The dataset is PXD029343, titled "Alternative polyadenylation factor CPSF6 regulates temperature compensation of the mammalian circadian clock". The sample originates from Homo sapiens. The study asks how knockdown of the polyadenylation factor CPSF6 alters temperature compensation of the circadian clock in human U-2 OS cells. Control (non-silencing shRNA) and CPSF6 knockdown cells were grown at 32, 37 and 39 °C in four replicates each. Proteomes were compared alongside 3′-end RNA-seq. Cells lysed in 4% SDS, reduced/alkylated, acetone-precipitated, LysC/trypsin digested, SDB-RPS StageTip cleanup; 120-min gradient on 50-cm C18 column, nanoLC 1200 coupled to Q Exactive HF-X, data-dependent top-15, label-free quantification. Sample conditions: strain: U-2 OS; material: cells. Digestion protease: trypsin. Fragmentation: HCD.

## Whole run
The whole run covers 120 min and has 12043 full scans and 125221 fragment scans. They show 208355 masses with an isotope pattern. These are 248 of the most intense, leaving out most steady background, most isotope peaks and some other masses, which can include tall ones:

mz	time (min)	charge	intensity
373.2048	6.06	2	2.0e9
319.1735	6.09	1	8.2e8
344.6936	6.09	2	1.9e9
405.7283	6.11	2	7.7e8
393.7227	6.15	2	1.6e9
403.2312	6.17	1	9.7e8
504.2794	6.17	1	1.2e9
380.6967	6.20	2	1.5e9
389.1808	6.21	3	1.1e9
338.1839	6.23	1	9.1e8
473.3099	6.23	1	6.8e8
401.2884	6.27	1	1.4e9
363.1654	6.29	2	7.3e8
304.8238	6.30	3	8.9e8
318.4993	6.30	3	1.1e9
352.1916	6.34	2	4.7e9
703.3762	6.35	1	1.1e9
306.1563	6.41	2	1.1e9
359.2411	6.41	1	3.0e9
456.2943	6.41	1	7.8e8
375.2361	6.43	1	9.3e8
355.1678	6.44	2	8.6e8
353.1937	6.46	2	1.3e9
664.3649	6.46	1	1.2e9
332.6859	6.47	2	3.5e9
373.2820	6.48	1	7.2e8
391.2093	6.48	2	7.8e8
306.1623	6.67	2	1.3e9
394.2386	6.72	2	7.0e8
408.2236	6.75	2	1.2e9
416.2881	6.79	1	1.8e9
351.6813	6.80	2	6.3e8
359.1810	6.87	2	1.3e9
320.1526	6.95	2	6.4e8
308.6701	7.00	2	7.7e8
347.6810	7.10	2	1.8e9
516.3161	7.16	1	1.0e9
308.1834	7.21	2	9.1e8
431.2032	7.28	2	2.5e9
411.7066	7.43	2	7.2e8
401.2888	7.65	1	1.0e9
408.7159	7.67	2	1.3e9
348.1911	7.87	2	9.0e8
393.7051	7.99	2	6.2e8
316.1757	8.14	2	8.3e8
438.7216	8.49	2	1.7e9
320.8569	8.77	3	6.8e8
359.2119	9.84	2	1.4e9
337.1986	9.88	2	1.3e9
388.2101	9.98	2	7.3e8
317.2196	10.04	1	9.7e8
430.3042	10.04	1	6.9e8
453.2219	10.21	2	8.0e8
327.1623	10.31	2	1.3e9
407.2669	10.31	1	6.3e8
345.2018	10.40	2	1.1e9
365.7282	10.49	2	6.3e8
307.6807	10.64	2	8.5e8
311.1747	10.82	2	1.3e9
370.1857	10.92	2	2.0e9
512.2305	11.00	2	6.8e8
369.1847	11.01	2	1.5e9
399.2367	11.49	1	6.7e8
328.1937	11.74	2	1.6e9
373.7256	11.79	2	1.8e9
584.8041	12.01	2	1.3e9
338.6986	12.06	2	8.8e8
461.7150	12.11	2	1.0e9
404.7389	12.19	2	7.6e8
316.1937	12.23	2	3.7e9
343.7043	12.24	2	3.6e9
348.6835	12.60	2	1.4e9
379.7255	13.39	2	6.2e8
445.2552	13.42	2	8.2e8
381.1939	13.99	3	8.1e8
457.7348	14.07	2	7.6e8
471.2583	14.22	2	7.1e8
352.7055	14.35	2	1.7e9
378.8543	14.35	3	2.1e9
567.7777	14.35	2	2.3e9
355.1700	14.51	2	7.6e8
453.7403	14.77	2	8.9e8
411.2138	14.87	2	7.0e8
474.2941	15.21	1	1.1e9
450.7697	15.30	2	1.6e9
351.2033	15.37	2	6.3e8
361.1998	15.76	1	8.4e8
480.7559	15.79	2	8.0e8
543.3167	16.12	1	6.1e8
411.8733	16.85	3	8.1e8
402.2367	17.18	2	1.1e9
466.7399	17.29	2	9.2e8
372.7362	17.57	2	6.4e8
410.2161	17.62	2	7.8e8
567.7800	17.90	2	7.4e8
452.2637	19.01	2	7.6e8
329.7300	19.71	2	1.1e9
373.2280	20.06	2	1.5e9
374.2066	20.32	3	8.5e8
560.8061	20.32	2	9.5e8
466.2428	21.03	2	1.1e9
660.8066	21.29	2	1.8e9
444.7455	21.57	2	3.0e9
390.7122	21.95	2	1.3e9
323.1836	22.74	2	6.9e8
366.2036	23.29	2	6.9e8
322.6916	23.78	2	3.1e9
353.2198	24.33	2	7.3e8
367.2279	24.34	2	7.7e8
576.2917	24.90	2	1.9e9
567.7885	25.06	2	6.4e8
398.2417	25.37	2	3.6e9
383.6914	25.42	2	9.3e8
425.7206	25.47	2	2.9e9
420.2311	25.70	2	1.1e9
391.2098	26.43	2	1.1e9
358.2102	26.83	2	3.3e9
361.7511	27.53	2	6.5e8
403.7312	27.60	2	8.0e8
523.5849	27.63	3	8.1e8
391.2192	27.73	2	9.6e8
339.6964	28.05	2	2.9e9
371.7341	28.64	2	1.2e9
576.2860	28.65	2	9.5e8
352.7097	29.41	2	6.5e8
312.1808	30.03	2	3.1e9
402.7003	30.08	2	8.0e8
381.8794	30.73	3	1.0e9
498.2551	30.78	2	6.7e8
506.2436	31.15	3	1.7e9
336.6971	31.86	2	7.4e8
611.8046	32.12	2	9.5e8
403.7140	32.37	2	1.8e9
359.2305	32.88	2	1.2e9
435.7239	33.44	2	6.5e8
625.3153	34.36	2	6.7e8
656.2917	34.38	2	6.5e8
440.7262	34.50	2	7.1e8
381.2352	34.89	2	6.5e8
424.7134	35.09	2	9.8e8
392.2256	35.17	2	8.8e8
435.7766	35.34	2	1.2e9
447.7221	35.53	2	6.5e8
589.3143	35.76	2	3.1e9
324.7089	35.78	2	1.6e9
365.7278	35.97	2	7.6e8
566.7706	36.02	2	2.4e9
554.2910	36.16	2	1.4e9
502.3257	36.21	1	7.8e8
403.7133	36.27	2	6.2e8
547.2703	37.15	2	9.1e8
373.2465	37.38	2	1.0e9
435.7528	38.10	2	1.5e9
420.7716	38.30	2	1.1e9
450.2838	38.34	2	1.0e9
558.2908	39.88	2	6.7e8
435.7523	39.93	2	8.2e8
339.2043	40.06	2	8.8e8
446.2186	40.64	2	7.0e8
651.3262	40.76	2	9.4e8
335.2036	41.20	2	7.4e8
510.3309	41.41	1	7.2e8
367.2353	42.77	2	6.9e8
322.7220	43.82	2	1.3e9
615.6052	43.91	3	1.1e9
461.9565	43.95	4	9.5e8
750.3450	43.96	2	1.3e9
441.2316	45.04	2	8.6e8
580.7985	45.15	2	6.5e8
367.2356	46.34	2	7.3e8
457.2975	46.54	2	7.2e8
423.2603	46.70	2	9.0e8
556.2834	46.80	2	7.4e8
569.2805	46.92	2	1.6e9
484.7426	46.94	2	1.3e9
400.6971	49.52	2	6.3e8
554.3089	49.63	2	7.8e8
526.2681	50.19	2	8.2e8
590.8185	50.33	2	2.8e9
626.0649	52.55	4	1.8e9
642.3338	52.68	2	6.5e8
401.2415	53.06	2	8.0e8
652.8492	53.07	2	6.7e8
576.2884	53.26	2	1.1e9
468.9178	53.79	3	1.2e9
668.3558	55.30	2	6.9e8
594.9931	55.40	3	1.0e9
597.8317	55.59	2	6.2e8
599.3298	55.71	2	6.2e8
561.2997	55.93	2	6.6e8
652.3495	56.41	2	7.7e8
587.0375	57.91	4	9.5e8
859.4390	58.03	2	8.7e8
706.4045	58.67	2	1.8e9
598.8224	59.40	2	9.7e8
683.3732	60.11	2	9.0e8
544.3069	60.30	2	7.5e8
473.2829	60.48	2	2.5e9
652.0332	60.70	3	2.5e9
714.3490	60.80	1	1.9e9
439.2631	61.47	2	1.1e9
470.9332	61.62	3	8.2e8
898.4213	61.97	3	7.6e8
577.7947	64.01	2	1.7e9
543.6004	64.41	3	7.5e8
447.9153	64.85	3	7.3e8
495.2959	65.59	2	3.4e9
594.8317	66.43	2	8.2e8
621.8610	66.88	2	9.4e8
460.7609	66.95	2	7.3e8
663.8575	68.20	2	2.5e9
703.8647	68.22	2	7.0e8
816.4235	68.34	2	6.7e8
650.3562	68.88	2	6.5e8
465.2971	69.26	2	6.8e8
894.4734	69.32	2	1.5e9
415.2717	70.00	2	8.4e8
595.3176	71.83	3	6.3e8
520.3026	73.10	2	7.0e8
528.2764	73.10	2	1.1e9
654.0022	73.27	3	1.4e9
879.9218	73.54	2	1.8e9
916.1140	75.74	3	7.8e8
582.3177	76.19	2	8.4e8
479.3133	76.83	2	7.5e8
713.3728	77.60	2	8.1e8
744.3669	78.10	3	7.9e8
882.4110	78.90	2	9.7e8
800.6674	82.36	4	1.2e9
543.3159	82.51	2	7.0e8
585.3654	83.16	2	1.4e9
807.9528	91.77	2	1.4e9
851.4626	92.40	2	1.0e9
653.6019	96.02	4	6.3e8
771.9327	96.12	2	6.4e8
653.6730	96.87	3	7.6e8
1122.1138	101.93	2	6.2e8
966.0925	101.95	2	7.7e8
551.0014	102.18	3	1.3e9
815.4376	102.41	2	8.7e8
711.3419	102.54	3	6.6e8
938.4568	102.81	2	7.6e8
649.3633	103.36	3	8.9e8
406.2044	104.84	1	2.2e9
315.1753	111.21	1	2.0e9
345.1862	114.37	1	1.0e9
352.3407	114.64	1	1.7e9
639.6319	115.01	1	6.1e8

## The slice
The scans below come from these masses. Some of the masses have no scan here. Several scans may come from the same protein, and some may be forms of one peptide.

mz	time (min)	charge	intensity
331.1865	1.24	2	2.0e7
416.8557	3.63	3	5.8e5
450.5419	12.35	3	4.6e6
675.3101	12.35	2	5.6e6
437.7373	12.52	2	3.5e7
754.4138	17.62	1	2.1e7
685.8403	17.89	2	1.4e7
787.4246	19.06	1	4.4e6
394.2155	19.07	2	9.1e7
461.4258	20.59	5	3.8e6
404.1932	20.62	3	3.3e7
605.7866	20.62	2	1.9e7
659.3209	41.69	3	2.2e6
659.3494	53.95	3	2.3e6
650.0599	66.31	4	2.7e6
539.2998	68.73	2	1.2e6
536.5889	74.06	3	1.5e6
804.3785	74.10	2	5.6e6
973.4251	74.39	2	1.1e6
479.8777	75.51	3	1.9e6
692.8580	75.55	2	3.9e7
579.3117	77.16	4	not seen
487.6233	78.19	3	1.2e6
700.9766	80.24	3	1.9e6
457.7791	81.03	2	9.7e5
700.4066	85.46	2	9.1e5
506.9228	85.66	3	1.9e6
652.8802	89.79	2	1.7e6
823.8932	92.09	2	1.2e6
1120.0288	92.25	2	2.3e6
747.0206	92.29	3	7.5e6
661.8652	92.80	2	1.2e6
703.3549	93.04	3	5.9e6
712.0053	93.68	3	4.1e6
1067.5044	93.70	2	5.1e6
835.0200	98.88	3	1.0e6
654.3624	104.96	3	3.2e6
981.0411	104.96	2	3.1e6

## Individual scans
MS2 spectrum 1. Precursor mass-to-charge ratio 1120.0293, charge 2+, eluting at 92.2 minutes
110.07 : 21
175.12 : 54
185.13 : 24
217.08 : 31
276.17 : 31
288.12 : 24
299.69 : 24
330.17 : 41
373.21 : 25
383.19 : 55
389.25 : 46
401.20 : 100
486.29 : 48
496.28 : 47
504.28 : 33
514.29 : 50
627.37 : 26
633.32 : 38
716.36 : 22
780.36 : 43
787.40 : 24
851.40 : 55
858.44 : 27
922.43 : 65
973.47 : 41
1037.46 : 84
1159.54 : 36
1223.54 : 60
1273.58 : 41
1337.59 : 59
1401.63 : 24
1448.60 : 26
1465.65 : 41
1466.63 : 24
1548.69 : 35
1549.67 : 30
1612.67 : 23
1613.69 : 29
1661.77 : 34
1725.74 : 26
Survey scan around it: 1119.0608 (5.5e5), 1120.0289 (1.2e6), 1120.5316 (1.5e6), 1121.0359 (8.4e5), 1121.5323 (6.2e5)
Match: LASEILM[Oxidation]QNWDAAM[Oxidation]EDLTR
Probability correct: 99%
Matched peaks:
- 175.12: y1
- 185.13: b2
- 217.08: int(SE)
- 276.17: y2
- 288.12: int(ASE)
- 330.17: int(SEI)
- 373.21: a4
- 383.19: b4-H2O
- 389.25: y3
- 401.20: b4
- 486.29: a5
- 496.28: b5-H2O
- 504.28: y4
- 514.29: b5
- 627.37: b6
- 633.32: y5
- 716.36: y6-CH4SO
- 780.36: y6
- 787.40: y7-CH4SO
- 851.40: y7
- 858.44: y8-CH4SO
- 922.43: y8
- 973.47: y9-CH4SO
- 1037.46: y9
- 1159.54: y10-CH4SO
- 1223.54: y10
- 1273.58: y11-CH4SO
- 1337.59: y11
- 1448.60: y12-NH3
- 1465.65: y12
- 1548.69: y13-CH4SO
- 1612.67: y13
- 1661.77: y14-CH4SO
- 1725.74: y14

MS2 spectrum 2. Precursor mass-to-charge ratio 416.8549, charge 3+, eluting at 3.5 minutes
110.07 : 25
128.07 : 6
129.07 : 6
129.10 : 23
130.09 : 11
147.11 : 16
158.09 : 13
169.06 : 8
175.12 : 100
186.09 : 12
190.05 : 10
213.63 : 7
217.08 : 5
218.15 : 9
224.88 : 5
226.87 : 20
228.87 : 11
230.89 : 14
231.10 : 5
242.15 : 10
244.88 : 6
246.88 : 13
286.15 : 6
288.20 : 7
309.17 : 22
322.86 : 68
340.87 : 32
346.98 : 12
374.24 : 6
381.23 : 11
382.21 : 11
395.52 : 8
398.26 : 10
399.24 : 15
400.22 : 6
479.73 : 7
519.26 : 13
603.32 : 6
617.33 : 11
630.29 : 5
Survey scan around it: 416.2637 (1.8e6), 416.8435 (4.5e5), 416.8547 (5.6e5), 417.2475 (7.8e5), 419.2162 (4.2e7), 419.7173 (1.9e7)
Match: [Acetyl]-M[Oxidation]THEEHHAAK
Probability correct: 90%
Matched peaks:
- 110.07: immonium H
- 129.10: y1-H2O
- 130.09: y1-NH3
- 147.11: y1
- 190.05: b1
- 213.63: y4++
- 218.15: y2
- 395.52: prec-CH4SO+++
- 479.73: y8++

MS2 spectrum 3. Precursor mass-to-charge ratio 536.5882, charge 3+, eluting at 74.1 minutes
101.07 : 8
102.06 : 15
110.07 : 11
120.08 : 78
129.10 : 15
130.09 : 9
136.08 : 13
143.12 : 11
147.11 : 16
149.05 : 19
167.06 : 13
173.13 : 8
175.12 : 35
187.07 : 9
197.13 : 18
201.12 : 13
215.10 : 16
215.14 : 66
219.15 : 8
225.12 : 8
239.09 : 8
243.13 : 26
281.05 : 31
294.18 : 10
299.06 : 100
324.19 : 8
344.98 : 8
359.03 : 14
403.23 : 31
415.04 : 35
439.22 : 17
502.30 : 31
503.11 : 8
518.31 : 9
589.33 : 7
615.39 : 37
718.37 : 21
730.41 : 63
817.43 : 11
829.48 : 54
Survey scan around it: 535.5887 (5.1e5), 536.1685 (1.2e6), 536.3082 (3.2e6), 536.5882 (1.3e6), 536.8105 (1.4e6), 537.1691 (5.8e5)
Match: EAEGEQFVEEALEK
Probability correct: 90%
Matched peaks:
- 101.07: immonium Q
- 102.06: a1
- 120.08: immonium F
- 129.10: y1-H2O
- 130.09: y1-NH3
- 147.11: y1
- 589.33: y5
- 718.37: y6
- 817.43: y7
Apparently also in the isolation window: EIVDLVLDR, charge 2, m/z 536.31; its peaks: y1 175.12, b2 243.13, y3 403.23, y4 502.30, y5 615.39, y6 730.41, y7 829.48

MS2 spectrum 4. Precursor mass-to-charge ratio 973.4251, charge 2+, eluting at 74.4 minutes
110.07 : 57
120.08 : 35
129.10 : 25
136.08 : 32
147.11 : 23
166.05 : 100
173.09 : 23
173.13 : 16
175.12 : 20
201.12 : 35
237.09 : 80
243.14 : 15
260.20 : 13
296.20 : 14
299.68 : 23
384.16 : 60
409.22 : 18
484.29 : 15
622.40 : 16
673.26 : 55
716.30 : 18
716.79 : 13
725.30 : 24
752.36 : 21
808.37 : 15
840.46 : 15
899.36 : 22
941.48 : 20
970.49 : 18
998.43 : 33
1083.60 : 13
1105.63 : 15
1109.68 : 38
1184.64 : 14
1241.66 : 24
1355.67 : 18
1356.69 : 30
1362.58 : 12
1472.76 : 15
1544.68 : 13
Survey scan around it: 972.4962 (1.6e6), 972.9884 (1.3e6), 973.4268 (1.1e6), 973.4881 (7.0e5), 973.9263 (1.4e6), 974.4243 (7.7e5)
Match: FSHDADPEVSYNSIFAM[Oxidation]
Probability correct: 99%
Matched peaks:
- 110.07: immonium H
- 120.08: immonium F
- 136.08: immonium Y
- 166.05: y1
- 173.09: y2-CH4SO
- 173.13: int(SI-CO)
- 201.12: int(SI)
- 237.09: y2
- 384.16: y3
- 673.26: b6
- 716.30: b13-H2O++
- 716.79: b13-NH3++
- 725.30: b13++
- 899.36: b8
- 998.43: b9
- 1544.68: b14-H2O

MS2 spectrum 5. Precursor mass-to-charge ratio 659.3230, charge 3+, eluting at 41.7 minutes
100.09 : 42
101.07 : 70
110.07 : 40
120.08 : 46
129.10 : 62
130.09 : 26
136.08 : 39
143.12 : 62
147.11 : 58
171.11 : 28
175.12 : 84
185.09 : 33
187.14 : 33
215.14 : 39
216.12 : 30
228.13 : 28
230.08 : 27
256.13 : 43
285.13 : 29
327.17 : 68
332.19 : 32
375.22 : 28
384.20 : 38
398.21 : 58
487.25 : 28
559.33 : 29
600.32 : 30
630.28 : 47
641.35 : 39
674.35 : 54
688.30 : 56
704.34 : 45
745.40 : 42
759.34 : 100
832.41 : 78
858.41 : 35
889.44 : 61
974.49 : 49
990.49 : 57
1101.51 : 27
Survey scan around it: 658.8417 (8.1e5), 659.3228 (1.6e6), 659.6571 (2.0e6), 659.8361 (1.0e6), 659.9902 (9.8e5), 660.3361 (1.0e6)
Match: SPM[Oxidation]VEQAVQTGSADNLNAK
Probability correct: 99%
Matched peaks:
- 101.07: immonium Q
- 129.10: y1-H2O
- 130.09: y1-NH3
- 147.11: y1
- 185.09: b2
- 332.19: y3
- 559.33: y5
- 674.35: y6
- 688.30: b6
- 759.34: b7
- 832.41: y8
- 858.41: b8
- 889.44: y9
- 990.49: y10
- 1101.51: y11-NH3

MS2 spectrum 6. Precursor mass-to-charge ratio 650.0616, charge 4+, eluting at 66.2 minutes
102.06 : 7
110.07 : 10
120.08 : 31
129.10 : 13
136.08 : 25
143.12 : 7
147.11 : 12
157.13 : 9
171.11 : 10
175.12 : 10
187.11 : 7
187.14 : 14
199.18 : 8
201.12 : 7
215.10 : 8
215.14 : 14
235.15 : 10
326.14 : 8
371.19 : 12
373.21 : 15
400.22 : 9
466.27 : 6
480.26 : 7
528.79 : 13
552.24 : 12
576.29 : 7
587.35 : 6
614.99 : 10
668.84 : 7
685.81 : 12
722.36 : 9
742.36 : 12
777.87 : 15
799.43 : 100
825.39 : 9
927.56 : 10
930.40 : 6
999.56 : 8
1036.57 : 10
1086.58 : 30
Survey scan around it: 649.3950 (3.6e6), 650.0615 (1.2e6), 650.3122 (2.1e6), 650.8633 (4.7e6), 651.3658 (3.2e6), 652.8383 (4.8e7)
Match: PNNPEFSSGLAIAM[Oxidation]YHLDNHPEK
Probability correct: 90%
Matched peaks:
- 102.06: immonium E
- 110.07: immonium H
- 120.08: immonium F
- 129.10: y1-H2O
- 136.08: immonium Y
- 147.11: y1
- 187.11: y3++
- 326.14: b3
- 373.21: y3
- 552.24: b5
- 685.81: y11++
- 742.36: y12++
- 777.87: y13++
- 930.40: b9

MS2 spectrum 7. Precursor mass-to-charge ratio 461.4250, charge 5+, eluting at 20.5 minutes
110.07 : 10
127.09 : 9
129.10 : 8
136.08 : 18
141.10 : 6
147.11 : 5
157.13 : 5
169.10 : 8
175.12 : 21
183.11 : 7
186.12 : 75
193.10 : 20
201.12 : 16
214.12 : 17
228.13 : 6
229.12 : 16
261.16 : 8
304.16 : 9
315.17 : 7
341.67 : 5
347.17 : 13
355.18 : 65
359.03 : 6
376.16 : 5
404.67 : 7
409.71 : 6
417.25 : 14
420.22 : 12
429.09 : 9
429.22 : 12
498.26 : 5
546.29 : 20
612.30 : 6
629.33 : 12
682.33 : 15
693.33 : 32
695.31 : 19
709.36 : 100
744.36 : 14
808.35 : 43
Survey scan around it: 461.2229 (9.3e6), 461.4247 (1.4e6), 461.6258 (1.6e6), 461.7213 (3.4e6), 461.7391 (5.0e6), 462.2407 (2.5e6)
Match: GYLGPPHQGPPM[Oxidation]HHVPGHESR
Probability correct: 60%
Matched peaks:
- 110.07: immonium H
- 136.08: immonium Y
- 175.12: y1
- 193.10: a2
- 341.67: y6++
- 682.33: y6
- 693.33: b13++

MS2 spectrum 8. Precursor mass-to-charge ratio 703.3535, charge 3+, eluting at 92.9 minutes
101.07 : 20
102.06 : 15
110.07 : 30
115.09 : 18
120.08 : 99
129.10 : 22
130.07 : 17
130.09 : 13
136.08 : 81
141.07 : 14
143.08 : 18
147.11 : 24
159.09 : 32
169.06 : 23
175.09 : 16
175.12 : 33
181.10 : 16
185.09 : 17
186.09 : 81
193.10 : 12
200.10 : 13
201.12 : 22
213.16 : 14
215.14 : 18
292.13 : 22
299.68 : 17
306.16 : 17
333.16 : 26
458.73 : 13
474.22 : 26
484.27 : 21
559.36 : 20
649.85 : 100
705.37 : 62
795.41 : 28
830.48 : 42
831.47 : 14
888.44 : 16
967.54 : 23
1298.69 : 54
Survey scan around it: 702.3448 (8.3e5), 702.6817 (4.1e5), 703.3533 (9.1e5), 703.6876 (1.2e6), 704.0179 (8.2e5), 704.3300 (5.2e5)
Match: ANFWYQPSFHGVDLSALR
Probability correct: 90%
Matched peaks:
- 101.07: immonium Q
- 110.07: immonium H
- 120.08: immonium F
- 136.08: immonium Y
- 159.09: immonium W
- 169.06: b2-NH3
- 175.12: y1
- 185.09: int(PS)
- 186.09: b2
- 201.12: int(LS)
- 292.13: int(YQ)
- 333.16: b3
- 484.27: y9++
- 559.36: y5
- 649.85: y12++
- 705.37: y13-NH3++
- 795.41: y14++
- 830.48: y8
- 967.54: y9
- 1298.69: y12

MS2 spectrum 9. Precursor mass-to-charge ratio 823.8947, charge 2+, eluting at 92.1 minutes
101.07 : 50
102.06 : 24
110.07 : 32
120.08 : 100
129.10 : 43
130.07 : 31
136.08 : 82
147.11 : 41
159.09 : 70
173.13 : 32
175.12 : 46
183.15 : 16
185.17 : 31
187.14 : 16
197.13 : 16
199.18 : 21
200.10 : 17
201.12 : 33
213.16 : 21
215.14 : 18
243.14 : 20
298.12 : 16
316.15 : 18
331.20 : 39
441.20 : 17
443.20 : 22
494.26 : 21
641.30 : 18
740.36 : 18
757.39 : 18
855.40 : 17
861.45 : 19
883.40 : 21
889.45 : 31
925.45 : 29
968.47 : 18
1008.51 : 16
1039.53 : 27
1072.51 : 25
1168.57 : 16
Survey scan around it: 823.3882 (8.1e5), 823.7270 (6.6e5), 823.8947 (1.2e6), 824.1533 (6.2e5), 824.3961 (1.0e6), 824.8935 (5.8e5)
Match: SLDYEALQEFEFR
Probability correct: 99%
Matched peaks:
- 101.07: immonium Q
- 102.06: immonium E
- 120.08: immonium F
- 136.08: immonium Y
- 173.13: a2
- 175.12: y1
- 201.12: b2
- 316.15: b3
- 855.40: y6
- 968.47: y7
- 1039.53: y8
- 1168.57: y9

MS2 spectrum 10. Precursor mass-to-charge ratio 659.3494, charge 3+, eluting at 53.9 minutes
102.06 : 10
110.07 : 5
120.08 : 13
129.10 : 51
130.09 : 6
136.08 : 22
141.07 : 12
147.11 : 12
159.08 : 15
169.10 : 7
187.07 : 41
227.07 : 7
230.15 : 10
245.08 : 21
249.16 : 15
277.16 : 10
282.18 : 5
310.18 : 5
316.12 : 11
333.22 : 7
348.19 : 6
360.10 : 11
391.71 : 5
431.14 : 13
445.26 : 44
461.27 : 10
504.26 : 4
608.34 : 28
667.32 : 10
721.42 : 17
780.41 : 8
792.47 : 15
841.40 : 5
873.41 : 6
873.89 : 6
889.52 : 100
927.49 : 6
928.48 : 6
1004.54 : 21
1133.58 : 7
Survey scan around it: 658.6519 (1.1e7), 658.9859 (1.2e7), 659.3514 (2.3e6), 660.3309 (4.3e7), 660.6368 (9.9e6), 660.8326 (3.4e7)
Match: IYAVEASTM[Oxidation]AQHAEVLVK
Probability correct: 60%
Matched peaks:
- 102.06: immonium E
- 110.07: immonium H
- 129.10: y1-H2O
- 130.09: y1-NH3
- 136.08: immonium Y
- 147.11: y1
- 249.16: a2
- 277.16: b2
- 348.19: b3
Apparently also in the isolation window: ADEDPALFQSVK, charge 2, m/z 660.33; its peaks: b2 187.07, b3 316.12, y3 333.22, b4 431.14, y4 461.27, y5 608.34, y6 721.42, y7 792.47, y8 889.52, y9 1004.54, y10 1133.58

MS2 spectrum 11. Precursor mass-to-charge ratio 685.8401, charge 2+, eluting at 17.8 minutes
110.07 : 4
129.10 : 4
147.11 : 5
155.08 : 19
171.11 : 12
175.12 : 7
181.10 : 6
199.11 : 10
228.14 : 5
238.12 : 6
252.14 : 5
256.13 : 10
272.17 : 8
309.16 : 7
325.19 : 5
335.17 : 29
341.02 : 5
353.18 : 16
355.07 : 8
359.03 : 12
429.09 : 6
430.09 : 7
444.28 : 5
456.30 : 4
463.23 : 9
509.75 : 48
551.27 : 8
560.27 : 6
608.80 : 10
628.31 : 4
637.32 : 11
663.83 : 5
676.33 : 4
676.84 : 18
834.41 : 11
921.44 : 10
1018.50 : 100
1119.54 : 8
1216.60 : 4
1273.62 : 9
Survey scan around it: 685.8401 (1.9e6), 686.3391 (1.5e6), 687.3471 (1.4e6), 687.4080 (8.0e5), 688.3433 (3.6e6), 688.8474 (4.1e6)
Match: PGPTPSGTNVGSSGR
Probability correct: 99%
Matched peaks:
- 155.08: b2
- 171.11: int(PT-CO)
- 175.12: y1
- 181.10: int(PT-H2O)
- 199.11: int(PT)
- 238.12: int(GPT-H2O)
- 252.14: b3
- 256.13: int(GPT)
- 325.19: a4
- 335.17: b4-H2O
- 353.18: b4
- 463.23: y5
- 509.75: y11++
- 551.27: y12-H2O++
- 560.27: y12++
- 608.80: y13++
- 628.31: y14-H2O++
- 637.32: y14++
- 676.33: y7
- 676.84: prec-H2O++
- 834.41: y9
- 921.44: y10
- 1018.50: y11
- 1119.54: y12
- 1216.60: y13
- 1273.62: y14

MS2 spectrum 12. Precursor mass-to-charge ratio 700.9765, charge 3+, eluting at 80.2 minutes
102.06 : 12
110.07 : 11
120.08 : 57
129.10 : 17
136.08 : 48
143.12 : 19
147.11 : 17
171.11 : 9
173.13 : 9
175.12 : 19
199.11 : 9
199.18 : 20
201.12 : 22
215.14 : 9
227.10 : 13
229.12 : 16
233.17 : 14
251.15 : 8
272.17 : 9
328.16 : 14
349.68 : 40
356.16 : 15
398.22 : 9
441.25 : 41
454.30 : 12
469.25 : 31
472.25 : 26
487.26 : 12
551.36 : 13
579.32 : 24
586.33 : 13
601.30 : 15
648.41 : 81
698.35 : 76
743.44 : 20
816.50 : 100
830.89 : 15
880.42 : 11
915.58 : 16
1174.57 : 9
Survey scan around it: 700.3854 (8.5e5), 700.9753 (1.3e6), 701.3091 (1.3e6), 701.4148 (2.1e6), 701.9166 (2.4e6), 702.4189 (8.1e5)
Match: EDGTFYEFGEDIPEAPER
Probability correct: 60%
Matched peaks:
- 102.06: a1
- 120.08: immonium F
- 136.08: immonium Y
- 175.12: y1
- 349.68: y6++
- 472.25: y4
- 601.30: y5
- 698.35: y6
Apparently also in the isolation window: EPFLVPAPPPPLK, charge 2, m/z 701.42; its peaks: y1 147.11, b2 227.10, y4 454.30, b4 487.26, y5 551.36, y6 648.41, y8 816.50

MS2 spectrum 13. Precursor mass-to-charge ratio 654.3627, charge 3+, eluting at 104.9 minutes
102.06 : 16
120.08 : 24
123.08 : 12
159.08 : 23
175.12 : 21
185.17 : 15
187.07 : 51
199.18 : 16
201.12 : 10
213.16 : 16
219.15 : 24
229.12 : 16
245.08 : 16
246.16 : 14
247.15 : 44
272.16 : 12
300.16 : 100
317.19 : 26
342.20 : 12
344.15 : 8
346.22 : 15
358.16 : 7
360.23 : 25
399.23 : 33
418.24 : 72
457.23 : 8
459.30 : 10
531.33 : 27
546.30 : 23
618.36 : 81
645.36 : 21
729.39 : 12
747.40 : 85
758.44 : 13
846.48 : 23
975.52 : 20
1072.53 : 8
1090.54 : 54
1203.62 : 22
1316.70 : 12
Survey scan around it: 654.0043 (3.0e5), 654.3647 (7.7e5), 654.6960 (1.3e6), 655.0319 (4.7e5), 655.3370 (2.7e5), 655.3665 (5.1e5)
Match: DALVFVLIDEVESLTAAR
Probability correct: 99%
Matched peaks:
- 102.06: immonium E
- 120.08: immonium F
- 159.08: a2
- 175.12: y1
- 185.17: int(LV-CO)
- 187.07: b2
- 201.12: int(SL)
- 213.16: int(LV)
- 219.15: int(VF-CO)
- 229.12: int(ID)
- 245.08: int(DE)
- 246.16: y2
- 247.15: int(VF)
- 272.16: a3
- 300.16: b3
- 317.19: y3
- 342.20: int(LID)
- 344.15: int(DEV)
- 346.22: int(VFV)
- 358.16: int(IDE)
- 360.23: int(LVF)
- 399.23: b4
- 418.24: y4
- 457.23: int(IDEV)
- 459.30: int(LVFV)
- 531.33: y5
- 546.30: b5
- 618.36: y6
- 645.36: b6
- 729.39: y7-H2O
- 747.40: y7
- 758.44: b7
- 846.48: y8
- 975.52: y9
- 1072.53: y10-H2O
- 1090.54: y10
- 1203.62: y11
- 1316.70: y12

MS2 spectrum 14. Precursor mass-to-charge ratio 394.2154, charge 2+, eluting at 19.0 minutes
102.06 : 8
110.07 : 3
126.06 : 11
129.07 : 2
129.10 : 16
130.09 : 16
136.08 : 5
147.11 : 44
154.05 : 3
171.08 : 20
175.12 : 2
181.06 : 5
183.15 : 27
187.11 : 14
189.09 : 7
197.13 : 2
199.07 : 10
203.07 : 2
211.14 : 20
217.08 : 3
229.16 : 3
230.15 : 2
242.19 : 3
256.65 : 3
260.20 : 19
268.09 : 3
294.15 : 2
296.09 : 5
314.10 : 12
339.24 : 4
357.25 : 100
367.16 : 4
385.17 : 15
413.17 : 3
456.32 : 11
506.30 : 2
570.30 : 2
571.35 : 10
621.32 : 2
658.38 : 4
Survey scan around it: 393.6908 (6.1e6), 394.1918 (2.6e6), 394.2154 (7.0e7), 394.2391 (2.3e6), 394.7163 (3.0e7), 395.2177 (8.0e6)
Match: ESDVPLK
Probability correct: 99%
Matched peaks:
- 102.06: a1
- 129.10: y1-H2O
- 130.09: y1-NH3
- 147.11: y1
- 183.15: int(PL-CO)
- 189.09: a2
- 197.13: int(VP)
- 199.07: b2-H2O
- 203.07: int(SD)
- 211.14: int(PL)
- 217.08: b2
- 242.19: y2-H2O
- 260.20: y2
- 314.10: b3-H2O
- 339.24: y3-H2O
- 357.25: y3
- 413.17: b4-H2O
- 456.32: y4
- 571.35: y5
- 658.38: y6

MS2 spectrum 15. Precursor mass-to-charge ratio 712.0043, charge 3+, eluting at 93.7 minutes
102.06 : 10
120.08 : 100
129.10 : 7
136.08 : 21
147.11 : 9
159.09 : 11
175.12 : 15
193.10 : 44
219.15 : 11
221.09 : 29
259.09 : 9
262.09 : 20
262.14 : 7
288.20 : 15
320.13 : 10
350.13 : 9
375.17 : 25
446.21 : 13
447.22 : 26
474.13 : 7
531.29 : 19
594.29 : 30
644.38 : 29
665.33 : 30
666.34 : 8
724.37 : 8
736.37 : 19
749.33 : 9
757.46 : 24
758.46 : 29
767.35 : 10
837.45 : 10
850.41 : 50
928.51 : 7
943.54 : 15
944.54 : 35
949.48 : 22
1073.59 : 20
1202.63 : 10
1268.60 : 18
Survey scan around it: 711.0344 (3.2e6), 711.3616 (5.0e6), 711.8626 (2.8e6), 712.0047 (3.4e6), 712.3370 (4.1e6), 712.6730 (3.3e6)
Match: M[Oxidation]NLASSFVN[Deamidated]GFVNAAFGQDK
Probability correct: 95%
Matched peaks:
- 120.08: immonium F
- 129.10: y1-H2O
- 147.11: y1
- 262.09: b2
- 262.14: y2
- 320.13: int(N[Deamidated]GF)
- 375.17: b3
- 446.21: b4
- 447.22: y4
- 594.29: y5
- 665.33: y6
- 736.37: y7
- 749.33: b7-H2O
- 767.35: b7
- 850.41: y8
- 949.48: y9
- 1268.60: y12

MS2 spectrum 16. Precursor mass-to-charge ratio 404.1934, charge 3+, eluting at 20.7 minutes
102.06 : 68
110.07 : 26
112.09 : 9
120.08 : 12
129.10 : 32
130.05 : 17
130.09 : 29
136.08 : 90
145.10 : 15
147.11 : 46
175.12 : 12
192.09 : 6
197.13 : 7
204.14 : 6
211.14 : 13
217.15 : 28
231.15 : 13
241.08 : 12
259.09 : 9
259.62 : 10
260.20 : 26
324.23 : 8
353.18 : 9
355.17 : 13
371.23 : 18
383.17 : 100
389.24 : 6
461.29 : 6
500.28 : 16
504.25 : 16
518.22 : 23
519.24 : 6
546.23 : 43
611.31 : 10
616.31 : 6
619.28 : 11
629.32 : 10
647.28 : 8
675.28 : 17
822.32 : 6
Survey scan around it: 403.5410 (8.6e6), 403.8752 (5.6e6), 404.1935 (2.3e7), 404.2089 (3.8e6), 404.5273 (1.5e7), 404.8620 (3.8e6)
Match: EDRYEEEIK
Probability correct: 90%
Matched peaks:
- 102.06: a1
- 112.09: immonium R-NH3
- 129.10: y1-H2O
- 130.09: y1-NH3
- 136.08: immonium Y
- 147.11: y1
- 192.09: b3-H2O++
- 241.08: int(EE-H2O)
- 259.09: int(EE)
- 260.20: y2
- 371.23: y3-H2O
- 383.17: b3-H2O
- 389.24: y3
- 500.28: y4-H2O
- 546.23: b4-H2O
- 629.32: y5-H2O
- 675.28: b5-H2O
- 822.32: b6

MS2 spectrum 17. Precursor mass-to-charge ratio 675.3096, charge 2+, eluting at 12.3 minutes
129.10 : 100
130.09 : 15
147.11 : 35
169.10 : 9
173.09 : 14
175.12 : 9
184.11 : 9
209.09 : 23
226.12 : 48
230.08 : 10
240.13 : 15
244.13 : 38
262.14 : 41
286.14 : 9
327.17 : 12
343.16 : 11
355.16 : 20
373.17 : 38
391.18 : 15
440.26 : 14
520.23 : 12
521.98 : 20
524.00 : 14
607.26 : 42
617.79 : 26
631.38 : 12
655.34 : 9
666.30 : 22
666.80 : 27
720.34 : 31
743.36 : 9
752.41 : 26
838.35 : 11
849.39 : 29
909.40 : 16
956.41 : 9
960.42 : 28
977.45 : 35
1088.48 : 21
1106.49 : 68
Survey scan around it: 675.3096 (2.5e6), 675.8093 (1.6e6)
Match: DKEQELSEEDK
Probability correct: 99%
Matched peaks:
- 129.10: y1-H2O
- 130.09: y1-NH3
- 147.11: y1
- 226.12: b2-H2O
- 244.13: b2
- 262.14: y2
- 355.16: b3-H2O
- 373.17: b3
- 391.18: y3
- 520.23: y4
- 607.26: y5
- 617.79: y10++
- 666.30: prec-H2O++
- 666.80: prec-NH3++
- 720.34: y6
- 743.36: b6
- 849.39: y7
- 960.42: y8-NH3
- 977.45: y8
- 1088.48: b9
- 1106.49: y9

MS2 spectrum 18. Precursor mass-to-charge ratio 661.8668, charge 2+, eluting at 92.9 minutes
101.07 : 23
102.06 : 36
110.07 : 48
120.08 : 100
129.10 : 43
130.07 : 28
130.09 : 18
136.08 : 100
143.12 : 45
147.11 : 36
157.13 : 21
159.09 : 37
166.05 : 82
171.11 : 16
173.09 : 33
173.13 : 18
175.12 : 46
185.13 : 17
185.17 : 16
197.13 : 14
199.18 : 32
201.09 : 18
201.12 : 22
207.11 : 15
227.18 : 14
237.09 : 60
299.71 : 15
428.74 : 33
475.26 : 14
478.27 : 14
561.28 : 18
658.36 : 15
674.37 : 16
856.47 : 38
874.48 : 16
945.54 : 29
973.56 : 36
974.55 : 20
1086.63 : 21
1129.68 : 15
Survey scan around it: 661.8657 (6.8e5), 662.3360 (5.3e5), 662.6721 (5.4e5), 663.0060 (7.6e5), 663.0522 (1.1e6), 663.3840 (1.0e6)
Match: RFAADIISVLAM[Oxidation]
Probability correct: 99%
Matched peaks:
- 102.06: y1-CH4SO
- 120.08: immonium F
- 166.05: y1
- 173.09: y2-CH4SO
- 237.09: y2
- 428.74: b8-H2O++
- 478.27: b9-H2O++
- 561.28: b5
- 674.37: b6
- 856.47: b8-H2O
- 874.48: b8
- 973.56: b9
- 1086.63: b10

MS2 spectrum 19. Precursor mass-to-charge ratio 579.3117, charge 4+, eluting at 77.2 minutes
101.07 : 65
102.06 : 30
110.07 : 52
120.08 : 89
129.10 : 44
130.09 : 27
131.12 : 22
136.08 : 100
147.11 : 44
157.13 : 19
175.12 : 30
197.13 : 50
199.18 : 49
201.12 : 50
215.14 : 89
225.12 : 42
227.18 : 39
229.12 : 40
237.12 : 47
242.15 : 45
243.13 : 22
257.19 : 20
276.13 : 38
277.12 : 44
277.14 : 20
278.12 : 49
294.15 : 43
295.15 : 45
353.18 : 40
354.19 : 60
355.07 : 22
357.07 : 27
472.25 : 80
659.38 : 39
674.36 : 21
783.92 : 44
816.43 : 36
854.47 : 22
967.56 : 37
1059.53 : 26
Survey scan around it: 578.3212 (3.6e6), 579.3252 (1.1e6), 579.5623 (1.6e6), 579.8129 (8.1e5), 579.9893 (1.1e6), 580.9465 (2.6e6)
Match: EILQTYGYEHILTLHNLEK
Probability correct: 90%
Matched peaks:
- 101.07: immonium Q
- 102.06: a1
- 110.07: immonium H
- 129.10: y1-H2O
- 130.09: y1-NH3
- 136.08: immonium Y
- 147.11: y1
- 215.14: a2
- 225.12: b2-H2O
- 243.13: b2
- 783.92: y13++
- 967.56: y8

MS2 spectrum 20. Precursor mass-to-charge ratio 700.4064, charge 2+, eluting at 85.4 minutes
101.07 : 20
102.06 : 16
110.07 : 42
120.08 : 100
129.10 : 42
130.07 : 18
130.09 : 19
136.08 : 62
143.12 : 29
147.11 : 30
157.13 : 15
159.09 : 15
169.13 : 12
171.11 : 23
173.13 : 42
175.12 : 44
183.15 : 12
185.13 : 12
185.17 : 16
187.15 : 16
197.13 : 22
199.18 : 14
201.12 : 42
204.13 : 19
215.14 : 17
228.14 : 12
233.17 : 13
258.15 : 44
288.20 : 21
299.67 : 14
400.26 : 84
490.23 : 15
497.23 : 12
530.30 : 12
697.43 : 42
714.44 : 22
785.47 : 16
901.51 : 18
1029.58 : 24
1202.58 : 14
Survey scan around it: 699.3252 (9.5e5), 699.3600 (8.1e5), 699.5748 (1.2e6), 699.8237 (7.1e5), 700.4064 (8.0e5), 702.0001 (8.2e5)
Match: SLGLGAGFPSIPVGK
Probability correct: 99%
Matched peaks:
- 120.08: immonium F
- 129.10: y1-H2O
- 130.09: y1-NH3
- 143.12: int(LG-CO)
- 147.11: y1
- 169.13: int(PV-CO)
- 171.11: int(LG)
- 173.13: a2
- 197.13: int(PV)
- 201.12: b2
- 204.13: y2
- 228.14: int(GLG)
- 258.15: b3
- 400.26: y4
- 697.43: y7
- 901.51: y9
- 1029.58: y11

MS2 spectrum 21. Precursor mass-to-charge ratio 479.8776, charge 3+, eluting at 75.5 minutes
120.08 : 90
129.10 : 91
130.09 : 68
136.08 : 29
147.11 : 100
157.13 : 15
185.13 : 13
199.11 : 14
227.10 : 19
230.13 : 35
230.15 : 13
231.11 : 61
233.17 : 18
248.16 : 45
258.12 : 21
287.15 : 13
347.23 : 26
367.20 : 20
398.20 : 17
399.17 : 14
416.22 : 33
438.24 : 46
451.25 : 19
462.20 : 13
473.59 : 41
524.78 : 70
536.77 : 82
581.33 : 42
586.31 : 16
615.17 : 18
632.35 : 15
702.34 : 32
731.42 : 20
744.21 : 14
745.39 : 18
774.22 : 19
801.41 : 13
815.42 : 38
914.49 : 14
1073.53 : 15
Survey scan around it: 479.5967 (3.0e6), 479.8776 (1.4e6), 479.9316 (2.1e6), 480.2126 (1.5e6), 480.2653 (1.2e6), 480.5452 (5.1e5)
Match: IFDSEEILAGYK and an iron(III) ion in place of three protons (+52.911 Da), position not fixed by the fragments
Probability correct: 40%
Matched peaks:
- 120.08: immonium F
- 129.10: y1-H2O
- 130.09: y1-NH3
- 136.08: immonium Y
- 147.11: y1
- 233.17: a2
- 367.20: y3
- 438.24: y4
- 774.22: b6

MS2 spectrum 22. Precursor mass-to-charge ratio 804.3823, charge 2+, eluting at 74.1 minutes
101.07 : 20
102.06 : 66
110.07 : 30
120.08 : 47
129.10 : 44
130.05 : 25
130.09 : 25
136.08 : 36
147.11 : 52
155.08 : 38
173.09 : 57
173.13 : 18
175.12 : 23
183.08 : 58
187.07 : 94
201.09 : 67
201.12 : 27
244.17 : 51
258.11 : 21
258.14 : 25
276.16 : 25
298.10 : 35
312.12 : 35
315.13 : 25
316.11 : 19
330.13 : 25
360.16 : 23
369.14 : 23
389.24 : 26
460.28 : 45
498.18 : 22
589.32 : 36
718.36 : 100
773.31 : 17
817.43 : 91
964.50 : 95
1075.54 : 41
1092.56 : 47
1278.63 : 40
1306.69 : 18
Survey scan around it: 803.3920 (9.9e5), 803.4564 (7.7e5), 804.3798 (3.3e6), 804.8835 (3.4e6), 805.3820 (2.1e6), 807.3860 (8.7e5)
The same neutral mass as scan 3, in a different charge state and at about the same time. Recurring here: that scan's y1, y5, y6 and y7.
Match: EAEGEQFVEEALEK
Probability correct: 99%
Matched peaks:
- 101.07: immonium Q
- 102.06: a1
- 120.08: immonium F
- 129.10: y1-H2O
- 130.09: y1-NH3
- 147.11: y1
- 173.09: a2
- 183.08: b2-H2O
- 187.07: int(EG)
- 201.09: b2
- 258.14: y2-H2O
- 276.16: y2
- 298.10: int(EGE-H2O)
- 312.12: b3-H2O
- 315.13: int(GEQ)
- 316.11: int(EGE)
- 330.13: b3
- 369.14: b4-H2O
- 389.24: y3
- 460.28: y4
- 498.18: b5-H2O
- 589.32: y5
- 718.36: y6
- 773.31: b7-H2O
- 817.43: y7
- 964.50: y8
- 1075.54: y9-NH3
- 1092.56: y9
- 1278.63: y11

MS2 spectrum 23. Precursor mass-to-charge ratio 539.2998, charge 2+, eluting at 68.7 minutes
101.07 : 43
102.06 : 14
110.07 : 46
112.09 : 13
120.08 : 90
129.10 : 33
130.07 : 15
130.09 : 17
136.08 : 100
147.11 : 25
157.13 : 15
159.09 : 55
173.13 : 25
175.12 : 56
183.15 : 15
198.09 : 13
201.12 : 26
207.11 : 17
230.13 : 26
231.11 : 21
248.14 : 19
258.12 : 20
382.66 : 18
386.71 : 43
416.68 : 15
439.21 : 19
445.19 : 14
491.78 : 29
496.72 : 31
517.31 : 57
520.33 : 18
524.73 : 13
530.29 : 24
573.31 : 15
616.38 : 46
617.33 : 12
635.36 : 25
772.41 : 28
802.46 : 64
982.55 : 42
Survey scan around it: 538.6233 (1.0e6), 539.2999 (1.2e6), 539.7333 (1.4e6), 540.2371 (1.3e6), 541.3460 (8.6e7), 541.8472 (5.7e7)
Match: QFWVTQLR
Probability correct: 99%
Matched peaks:
- 101.07: a1
- 112.09: immonium R-NH3
- 120.08: immonium F
- 159.09: immonium W
- 173.13: int(VT-CO)
- 175.12: y1
- 201.12: int(VT)
- 248.14: a2
- 258.12: b2-H2O
- 445.19: b3-NH3
- 517.31: y4
- 530.29: prec-H2O++
- 616.38: y5
- 802.46: y6

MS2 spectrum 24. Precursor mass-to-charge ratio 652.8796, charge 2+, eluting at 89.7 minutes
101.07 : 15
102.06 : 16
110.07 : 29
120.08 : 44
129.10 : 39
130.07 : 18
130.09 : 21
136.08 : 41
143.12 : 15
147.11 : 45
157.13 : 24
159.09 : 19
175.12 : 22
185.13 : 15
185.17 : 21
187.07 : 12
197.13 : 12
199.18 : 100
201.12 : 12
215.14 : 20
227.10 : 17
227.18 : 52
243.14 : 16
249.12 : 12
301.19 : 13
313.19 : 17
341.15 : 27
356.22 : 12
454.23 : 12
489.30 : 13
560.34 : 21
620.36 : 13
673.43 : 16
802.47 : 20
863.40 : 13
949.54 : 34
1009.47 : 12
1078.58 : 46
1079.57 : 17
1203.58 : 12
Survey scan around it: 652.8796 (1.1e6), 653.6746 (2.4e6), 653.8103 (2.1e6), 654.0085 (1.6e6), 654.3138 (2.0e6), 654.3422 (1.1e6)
Match: LLEFELAQLTK
Probability correct: 99%
Matched peaks:
- 101.07: immonium Q
- 102.06: immonium E
- 120.08: immonium F
- 129.10: y1-H2O
- 130.09: y1-NH3
- 147.11: y1
- 157.13: int(LA-CO)
- 185.13: int(LA)
- 197.13: int(LT-H2O)
- 199.18: a2
- 215.14: int(LT)
- 227.18: b2
- 243.14: int(LE)
- 313.19: int(LAQ)
- 356.22: b3
- 489.30: y4
- 560.34: y5
- 673.43: y6
- 802.47: y7
- 949.54: y8
- 1078.58: y9

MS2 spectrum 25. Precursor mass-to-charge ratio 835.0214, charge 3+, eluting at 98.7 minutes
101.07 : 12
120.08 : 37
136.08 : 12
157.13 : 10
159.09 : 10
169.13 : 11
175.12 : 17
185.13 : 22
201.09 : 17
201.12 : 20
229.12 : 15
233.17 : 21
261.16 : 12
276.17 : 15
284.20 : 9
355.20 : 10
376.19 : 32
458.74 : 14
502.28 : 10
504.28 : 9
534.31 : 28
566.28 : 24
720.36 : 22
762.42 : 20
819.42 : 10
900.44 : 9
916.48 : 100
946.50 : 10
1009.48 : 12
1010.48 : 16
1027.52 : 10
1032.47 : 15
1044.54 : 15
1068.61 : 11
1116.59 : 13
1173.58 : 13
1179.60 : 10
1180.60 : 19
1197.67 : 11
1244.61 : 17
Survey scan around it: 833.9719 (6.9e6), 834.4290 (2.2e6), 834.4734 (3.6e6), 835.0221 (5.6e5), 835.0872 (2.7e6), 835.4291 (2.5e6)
Match: unknown
Some peaks fit a peptide that may have been co-isolated: EVNENFAIDLIAEQPVSEVETR, charge 3, m/z 834.76; its peaks: y1 175.12, b2 229.12, y2 276.17, y6 720.36, y7 819.42, y8 916.48, b9 1032.47, y9 1044.54, y10 1173.58, y11 1244.61

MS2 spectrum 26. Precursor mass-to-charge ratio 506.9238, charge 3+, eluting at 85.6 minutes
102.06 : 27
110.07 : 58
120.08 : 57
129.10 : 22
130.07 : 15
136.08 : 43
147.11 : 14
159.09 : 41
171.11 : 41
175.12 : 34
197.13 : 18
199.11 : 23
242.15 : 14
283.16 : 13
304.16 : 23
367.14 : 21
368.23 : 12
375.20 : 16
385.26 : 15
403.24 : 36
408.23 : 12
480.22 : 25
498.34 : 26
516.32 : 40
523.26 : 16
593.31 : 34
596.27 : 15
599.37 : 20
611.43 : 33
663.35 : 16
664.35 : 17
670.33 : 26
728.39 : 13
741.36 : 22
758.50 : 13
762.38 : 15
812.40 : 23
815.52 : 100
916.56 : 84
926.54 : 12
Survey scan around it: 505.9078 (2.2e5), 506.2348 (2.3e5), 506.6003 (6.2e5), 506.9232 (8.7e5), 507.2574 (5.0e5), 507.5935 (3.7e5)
Match: QLQDELEM[Oxidation]LVER
Probability correct: 99%
Matched peaks:
- 102.06: immonium E
- 175.12: y1
- 242.15: b2
- 304.16: y2
- 516.32: y4
- 596.27: b5-H2O
- 663.35: y5
Apparently also in the isolation window: GGHDIILAAFDNFK, charge 3, m/z 506.60; its peaks: y1 147.11, b4 367.14, y3 408.23, b5 480.22, y4 523.26, b6 593.31, y5 670.33, y6 741.36, y7 812.40

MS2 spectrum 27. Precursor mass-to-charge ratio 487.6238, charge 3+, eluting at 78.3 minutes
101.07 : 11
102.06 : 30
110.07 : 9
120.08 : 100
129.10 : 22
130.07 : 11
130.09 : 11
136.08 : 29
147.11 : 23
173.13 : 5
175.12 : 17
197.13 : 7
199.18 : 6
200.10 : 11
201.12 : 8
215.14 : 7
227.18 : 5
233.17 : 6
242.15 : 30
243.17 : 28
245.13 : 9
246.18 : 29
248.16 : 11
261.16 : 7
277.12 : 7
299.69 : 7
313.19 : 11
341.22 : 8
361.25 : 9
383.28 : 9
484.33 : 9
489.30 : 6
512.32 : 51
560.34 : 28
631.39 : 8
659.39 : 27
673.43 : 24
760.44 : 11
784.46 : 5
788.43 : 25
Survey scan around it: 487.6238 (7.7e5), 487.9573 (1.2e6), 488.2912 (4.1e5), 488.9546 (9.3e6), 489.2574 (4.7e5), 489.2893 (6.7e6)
Compared with scan 24, this peptide measures about 156.10 Da heavier. The peaks in common include scan 24's y1, y4, y5 and y6. Shifted by that mass: that scan's b2 to 383.28 (b3 here), b3 to 512.32 (b4 here).
Match: RLLEFELAQLTK
Probability correct: 99%
Matched peaks:
- 101.07: immonium Q
- 102.06: immonium E
- 120.08: immonium F
- 129.10: y1-H2O
- 130.09: y1-NH3
- 147.11: y1
- 197.13: int(LT-H2O)
- 199.18: int(LL-CO)
- 200.10: int(AQ)
- 215.14: int(LT)
- 227.18: int(LL)
- 242.15: int(QL)
- 248.16: y2
- 277.12: int(EF)
- 313.19: int(LAQ)
- 361.25: y3
- 383.28: b3
- 484.33: a4
- 489.30: y4
- 512.32: b4
- 560.34: y5
- 631.39: a5
- 659.39: b5
- 673.43: y6
- 760.44: a6
- 784.46: y7-H2O
- 788.43: b6

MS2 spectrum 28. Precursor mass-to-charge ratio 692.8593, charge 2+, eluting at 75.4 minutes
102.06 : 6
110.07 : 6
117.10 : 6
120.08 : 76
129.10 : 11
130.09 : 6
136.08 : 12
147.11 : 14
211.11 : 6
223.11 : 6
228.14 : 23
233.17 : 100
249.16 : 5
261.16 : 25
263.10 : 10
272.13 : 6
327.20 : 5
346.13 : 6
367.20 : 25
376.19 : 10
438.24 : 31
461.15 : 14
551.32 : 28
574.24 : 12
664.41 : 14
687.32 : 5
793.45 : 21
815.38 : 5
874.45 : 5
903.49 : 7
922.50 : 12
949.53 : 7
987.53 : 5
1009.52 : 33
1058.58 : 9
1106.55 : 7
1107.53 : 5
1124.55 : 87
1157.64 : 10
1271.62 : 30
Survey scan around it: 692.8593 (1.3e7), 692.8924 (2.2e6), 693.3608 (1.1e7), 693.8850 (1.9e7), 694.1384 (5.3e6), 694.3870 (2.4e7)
Match: IFDSEEILAGYK
Probability correct: 99%
Matched peaks:
- 102.06: immonium E
- 120.08: immonium F
- 129.10: y1-H2O
- 130.09: y1-NH3
- 136.08: immonium Y
- 147.11: y1
- 233.17: a2
- 261.16: b2
- 263.10: int(FD)
- 346.13: int(SEE)
- 367.20: y3
- 376.19: b3
- 438.24: y4
- 461.15: int(DSEE)
- 551.32: y5
- 664.41: y6
- 793.45: y7
- 922.50: y8
- 1009.52: y9
- 1106.55: y10-H2O
- 1107.53: y10-NH3
- 1124.55: y10
- 1271.62: y11

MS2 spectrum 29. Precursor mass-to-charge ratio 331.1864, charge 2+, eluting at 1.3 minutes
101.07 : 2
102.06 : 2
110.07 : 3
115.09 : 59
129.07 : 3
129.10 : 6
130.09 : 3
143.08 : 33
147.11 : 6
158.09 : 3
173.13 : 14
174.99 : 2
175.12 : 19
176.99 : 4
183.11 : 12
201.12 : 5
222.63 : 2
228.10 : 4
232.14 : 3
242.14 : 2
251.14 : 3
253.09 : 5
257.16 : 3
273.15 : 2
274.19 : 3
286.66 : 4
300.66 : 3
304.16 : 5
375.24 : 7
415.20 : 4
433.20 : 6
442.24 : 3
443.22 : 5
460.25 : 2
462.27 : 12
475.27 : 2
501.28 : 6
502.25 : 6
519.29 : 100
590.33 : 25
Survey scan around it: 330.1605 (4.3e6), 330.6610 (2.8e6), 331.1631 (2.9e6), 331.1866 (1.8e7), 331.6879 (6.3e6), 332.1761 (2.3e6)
Match: AAGSTVR
Probability correct: 99%
Matched peaks:
- 101.07: int(AG-CO)
- 115.09: a2
- 129.07: int(AG)
- 143.08: b2
- 158.09: y1-NH3
- 173.13: int(TV-CO)
- 175.12: y1
- 183.11: int(TV-H2O)
- 201.12: int(TV)
- 222.63: y4-H2O++
- 251.14: y5-H2O++
- 257.16: y2-NH3
- 274.19: y2
- 286.66: y6-H2O++
- 375.24: y3
- 462.27: y4
- 501.28: y5-H2O
- 519.29: y5
- 590.33: y6

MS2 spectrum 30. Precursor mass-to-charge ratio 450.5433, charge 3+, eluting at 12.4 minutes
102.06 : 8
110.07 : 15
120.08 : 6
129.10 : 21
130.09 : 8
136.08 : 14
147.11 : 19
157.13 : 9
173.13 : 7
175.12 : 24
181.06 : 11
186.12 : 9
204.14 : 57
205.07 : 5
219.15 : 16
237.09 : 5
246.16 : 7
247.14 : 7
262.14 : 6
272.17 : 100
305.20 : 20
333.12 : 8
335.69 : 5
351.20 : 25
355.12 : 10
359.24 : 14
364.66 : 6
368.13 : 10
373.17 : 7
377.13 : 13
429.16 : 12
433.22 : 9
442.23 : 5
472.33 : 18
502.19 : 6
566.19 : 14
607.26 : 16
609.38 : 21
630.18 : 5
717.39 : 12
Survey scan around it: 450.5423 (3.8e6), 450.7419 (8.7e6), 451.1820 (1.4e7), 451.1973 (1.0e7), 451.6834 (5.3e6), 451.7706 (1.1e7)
The same neutral mass as scan 17, in a different charge state and at about the same time. The peaks in common include that scan's b3, y1, y2 and y5.
Match: DKEQELSEEDK
Probability correct: 90%
Matched peaks:
- 102.06: immonium E
- 129.10: y1-H2O
- 130.09: y1-NH3
- 147.11: y1
- 262.14: y2
- 373.17: b3
- 607.26: y5

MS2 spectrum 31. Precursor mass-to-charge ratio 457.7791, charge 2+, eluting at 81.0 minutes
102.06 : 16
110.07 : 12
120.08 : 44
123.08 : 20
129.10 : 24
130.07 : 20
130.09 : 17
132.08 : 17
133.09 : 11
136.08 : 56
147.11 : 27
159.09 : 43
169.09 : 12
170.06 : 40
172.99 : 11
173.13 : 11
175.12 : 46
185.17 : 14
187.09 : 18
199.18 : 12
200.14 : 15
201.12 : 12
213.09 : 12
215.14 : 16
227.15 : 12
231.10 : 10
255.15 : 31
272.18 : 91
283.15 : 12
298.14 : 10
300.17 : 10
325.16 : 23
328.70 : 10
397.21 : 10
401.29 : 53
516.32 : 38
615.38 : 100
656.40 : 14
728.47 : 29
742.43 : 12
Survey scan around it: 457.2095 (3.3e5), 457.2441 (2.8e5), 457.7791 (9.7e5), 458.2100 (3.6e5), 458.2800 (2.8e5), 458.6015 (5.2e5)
Match: WIVN[Deamidated]LIR
Probability correct: 99%
Matched peaks:
- 159.09: immonium W
- 175.12: y1
- 272.18: a2
- 300.17: b2
- 401.29: y3
- 516.32: y4
- 615.38: y5
- 728.47: y6

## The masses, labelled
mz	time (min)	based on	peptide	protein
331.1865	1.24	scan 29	AAGSTVR	SEC61B
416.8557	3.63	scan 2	[Acetyl]-M[Oxidation]THEEHHAAK	PFKM
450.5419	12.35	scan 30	DKEQELSEEDK	PSMD2
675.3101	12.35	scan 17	DKEQELSEEDK	PSMD2
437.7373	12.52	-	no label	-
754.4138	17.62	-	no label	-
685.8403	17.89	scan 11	PGPTPSGTNVGSSGR	SEC61B
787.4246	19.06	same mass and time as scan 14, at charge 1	ESDVPLK	MYDGF
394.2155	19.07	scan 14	ESDVPLK	MYDGF
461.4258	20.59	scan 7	GYLGPPHQGPPM[Oxidation]HHVPGHESR (uncertain)	CSTF2, if the peptide is right
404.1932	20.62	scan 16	EDRYEEEIK	TPM1
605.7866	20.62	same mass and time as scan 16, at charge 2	EDRYEEEIK	TPM1
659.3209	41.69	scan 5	SPM[Oxidation]VEQAVQTGSADNLNAK	LSM14B
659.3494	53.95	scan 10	IYAVEASTM[Oxidation]AQHAEVLVK (uncertain)	CARM1, if the peptide is right
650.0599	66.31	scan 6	PNNPEFSSGLAIAM[Oxidation]YHLDNHPEK	IFIT3
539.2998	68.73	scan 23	QFWVTQLR	OSBPL10
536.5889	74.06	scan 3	EAEGEQFVEEALEK	IFIT3
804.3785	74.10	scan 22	EAEGEQFVEEALEK	IFIT3
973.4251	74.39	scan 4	FSHDADPEVSYNSIFAM[Oxidation]	PSMD2
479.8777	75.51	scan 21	IFDSEEILAGYK + an iron(III) ion in place of three protons (+52.911 Da) (site open) (only a guess)	NARS1, if the peptide is right
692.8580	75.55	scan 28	IFDSEEILAGYK	NARS1
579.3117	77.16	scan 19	EILQTYGYEHILTLHNLEK	VPS33A
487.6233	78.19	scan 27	RLLEFELAQLTK	ROCK1
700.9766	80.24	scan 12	EDGTFYEFGEDIPEAPER (uncertain)	NARS1, if the peptide is right
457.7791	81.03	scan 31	WIVN[Deamidated]LIR	EIF3E
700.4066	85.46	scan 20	SLGLGAGFPSIPVGK	LSM14B
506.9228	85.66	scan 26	QLQDELEM[Oxidation]LVER	PSMD2
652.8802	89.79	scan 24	LLEFELAQLTK	ROCK1
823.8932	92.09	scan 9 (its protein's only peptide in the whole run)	SLDYEALQEFEFR	PCDHB14 (rests on one peptide)
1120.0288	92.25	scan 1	LASEILM[Oxidation]QNWDAAM[Oxidation]EDLTR	EIF3E
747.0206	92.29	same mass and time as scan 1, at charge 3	LASEILM[Oxidation]QNWDAAM[Oxidation]EDLTR	EIF3E
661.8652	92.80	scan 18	RFAADIISVLAM[Oxidation]	PSMD2
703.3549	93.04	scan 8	ANFWYQPSFHGVDLSALR	CARM1
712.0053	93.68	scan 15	M[Oxidation]NLASSFVN[Deamidated]GFVNAAFGQDK	PSMD2
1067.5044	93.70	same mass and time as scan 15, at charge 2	M[Oxidation]NLASSFVN[Deamidated]GFVNAAFGQDK	PSMD2
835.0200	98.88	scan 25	no label	-
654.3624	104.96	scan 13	DALVFVLIDEVESLTAAR	TRIP13
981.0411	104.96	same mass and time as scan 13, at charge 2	DALVFVLIDEVESLTAAR	TRIP13

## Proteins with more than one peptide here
- Scans 1 and 31: 2 peptides of Eukaryotic translation initiation factor 3 subunit E (EIF3E, P60228). These scans cover residues 173-191 and 370-376 of its 445 residues.
- Scans 3, 6 and 22: 2 peptides of Interferon-induced protein with tetratricopeptide repeats 3 (IFIT3, O14879). These scans cover residues 167-189 and 223-236 of its 490 residues.
- Scans 4, 15, 17, 18, 26 and 30: 5 peptides of 26S proteasome non-ATPase regulatory subunit 2 (PSMD2, Q13200). These scans cover residues 40-62, 120-131, 370-389 and 713-729 of its 908 residues.
- Scans 5 and 20: 2 peptides of Protein LSM14 homolog B (LSM14B, Q9BX40). These scans cover residues 139-172 of its 385 residues.
- Scans 11 and 29: 2 peptides of Protein transport protein Sec61 subunit beta (SEC61B, P60468). These scans cover residues 2-16 and 26-32 of its 96 residues.
- Scans 24 and 27: 2 peptides of Rho-associated protein kinase 1 (ROCK1, Q13464). These scans cover residues 819-830 of its 1354 residues.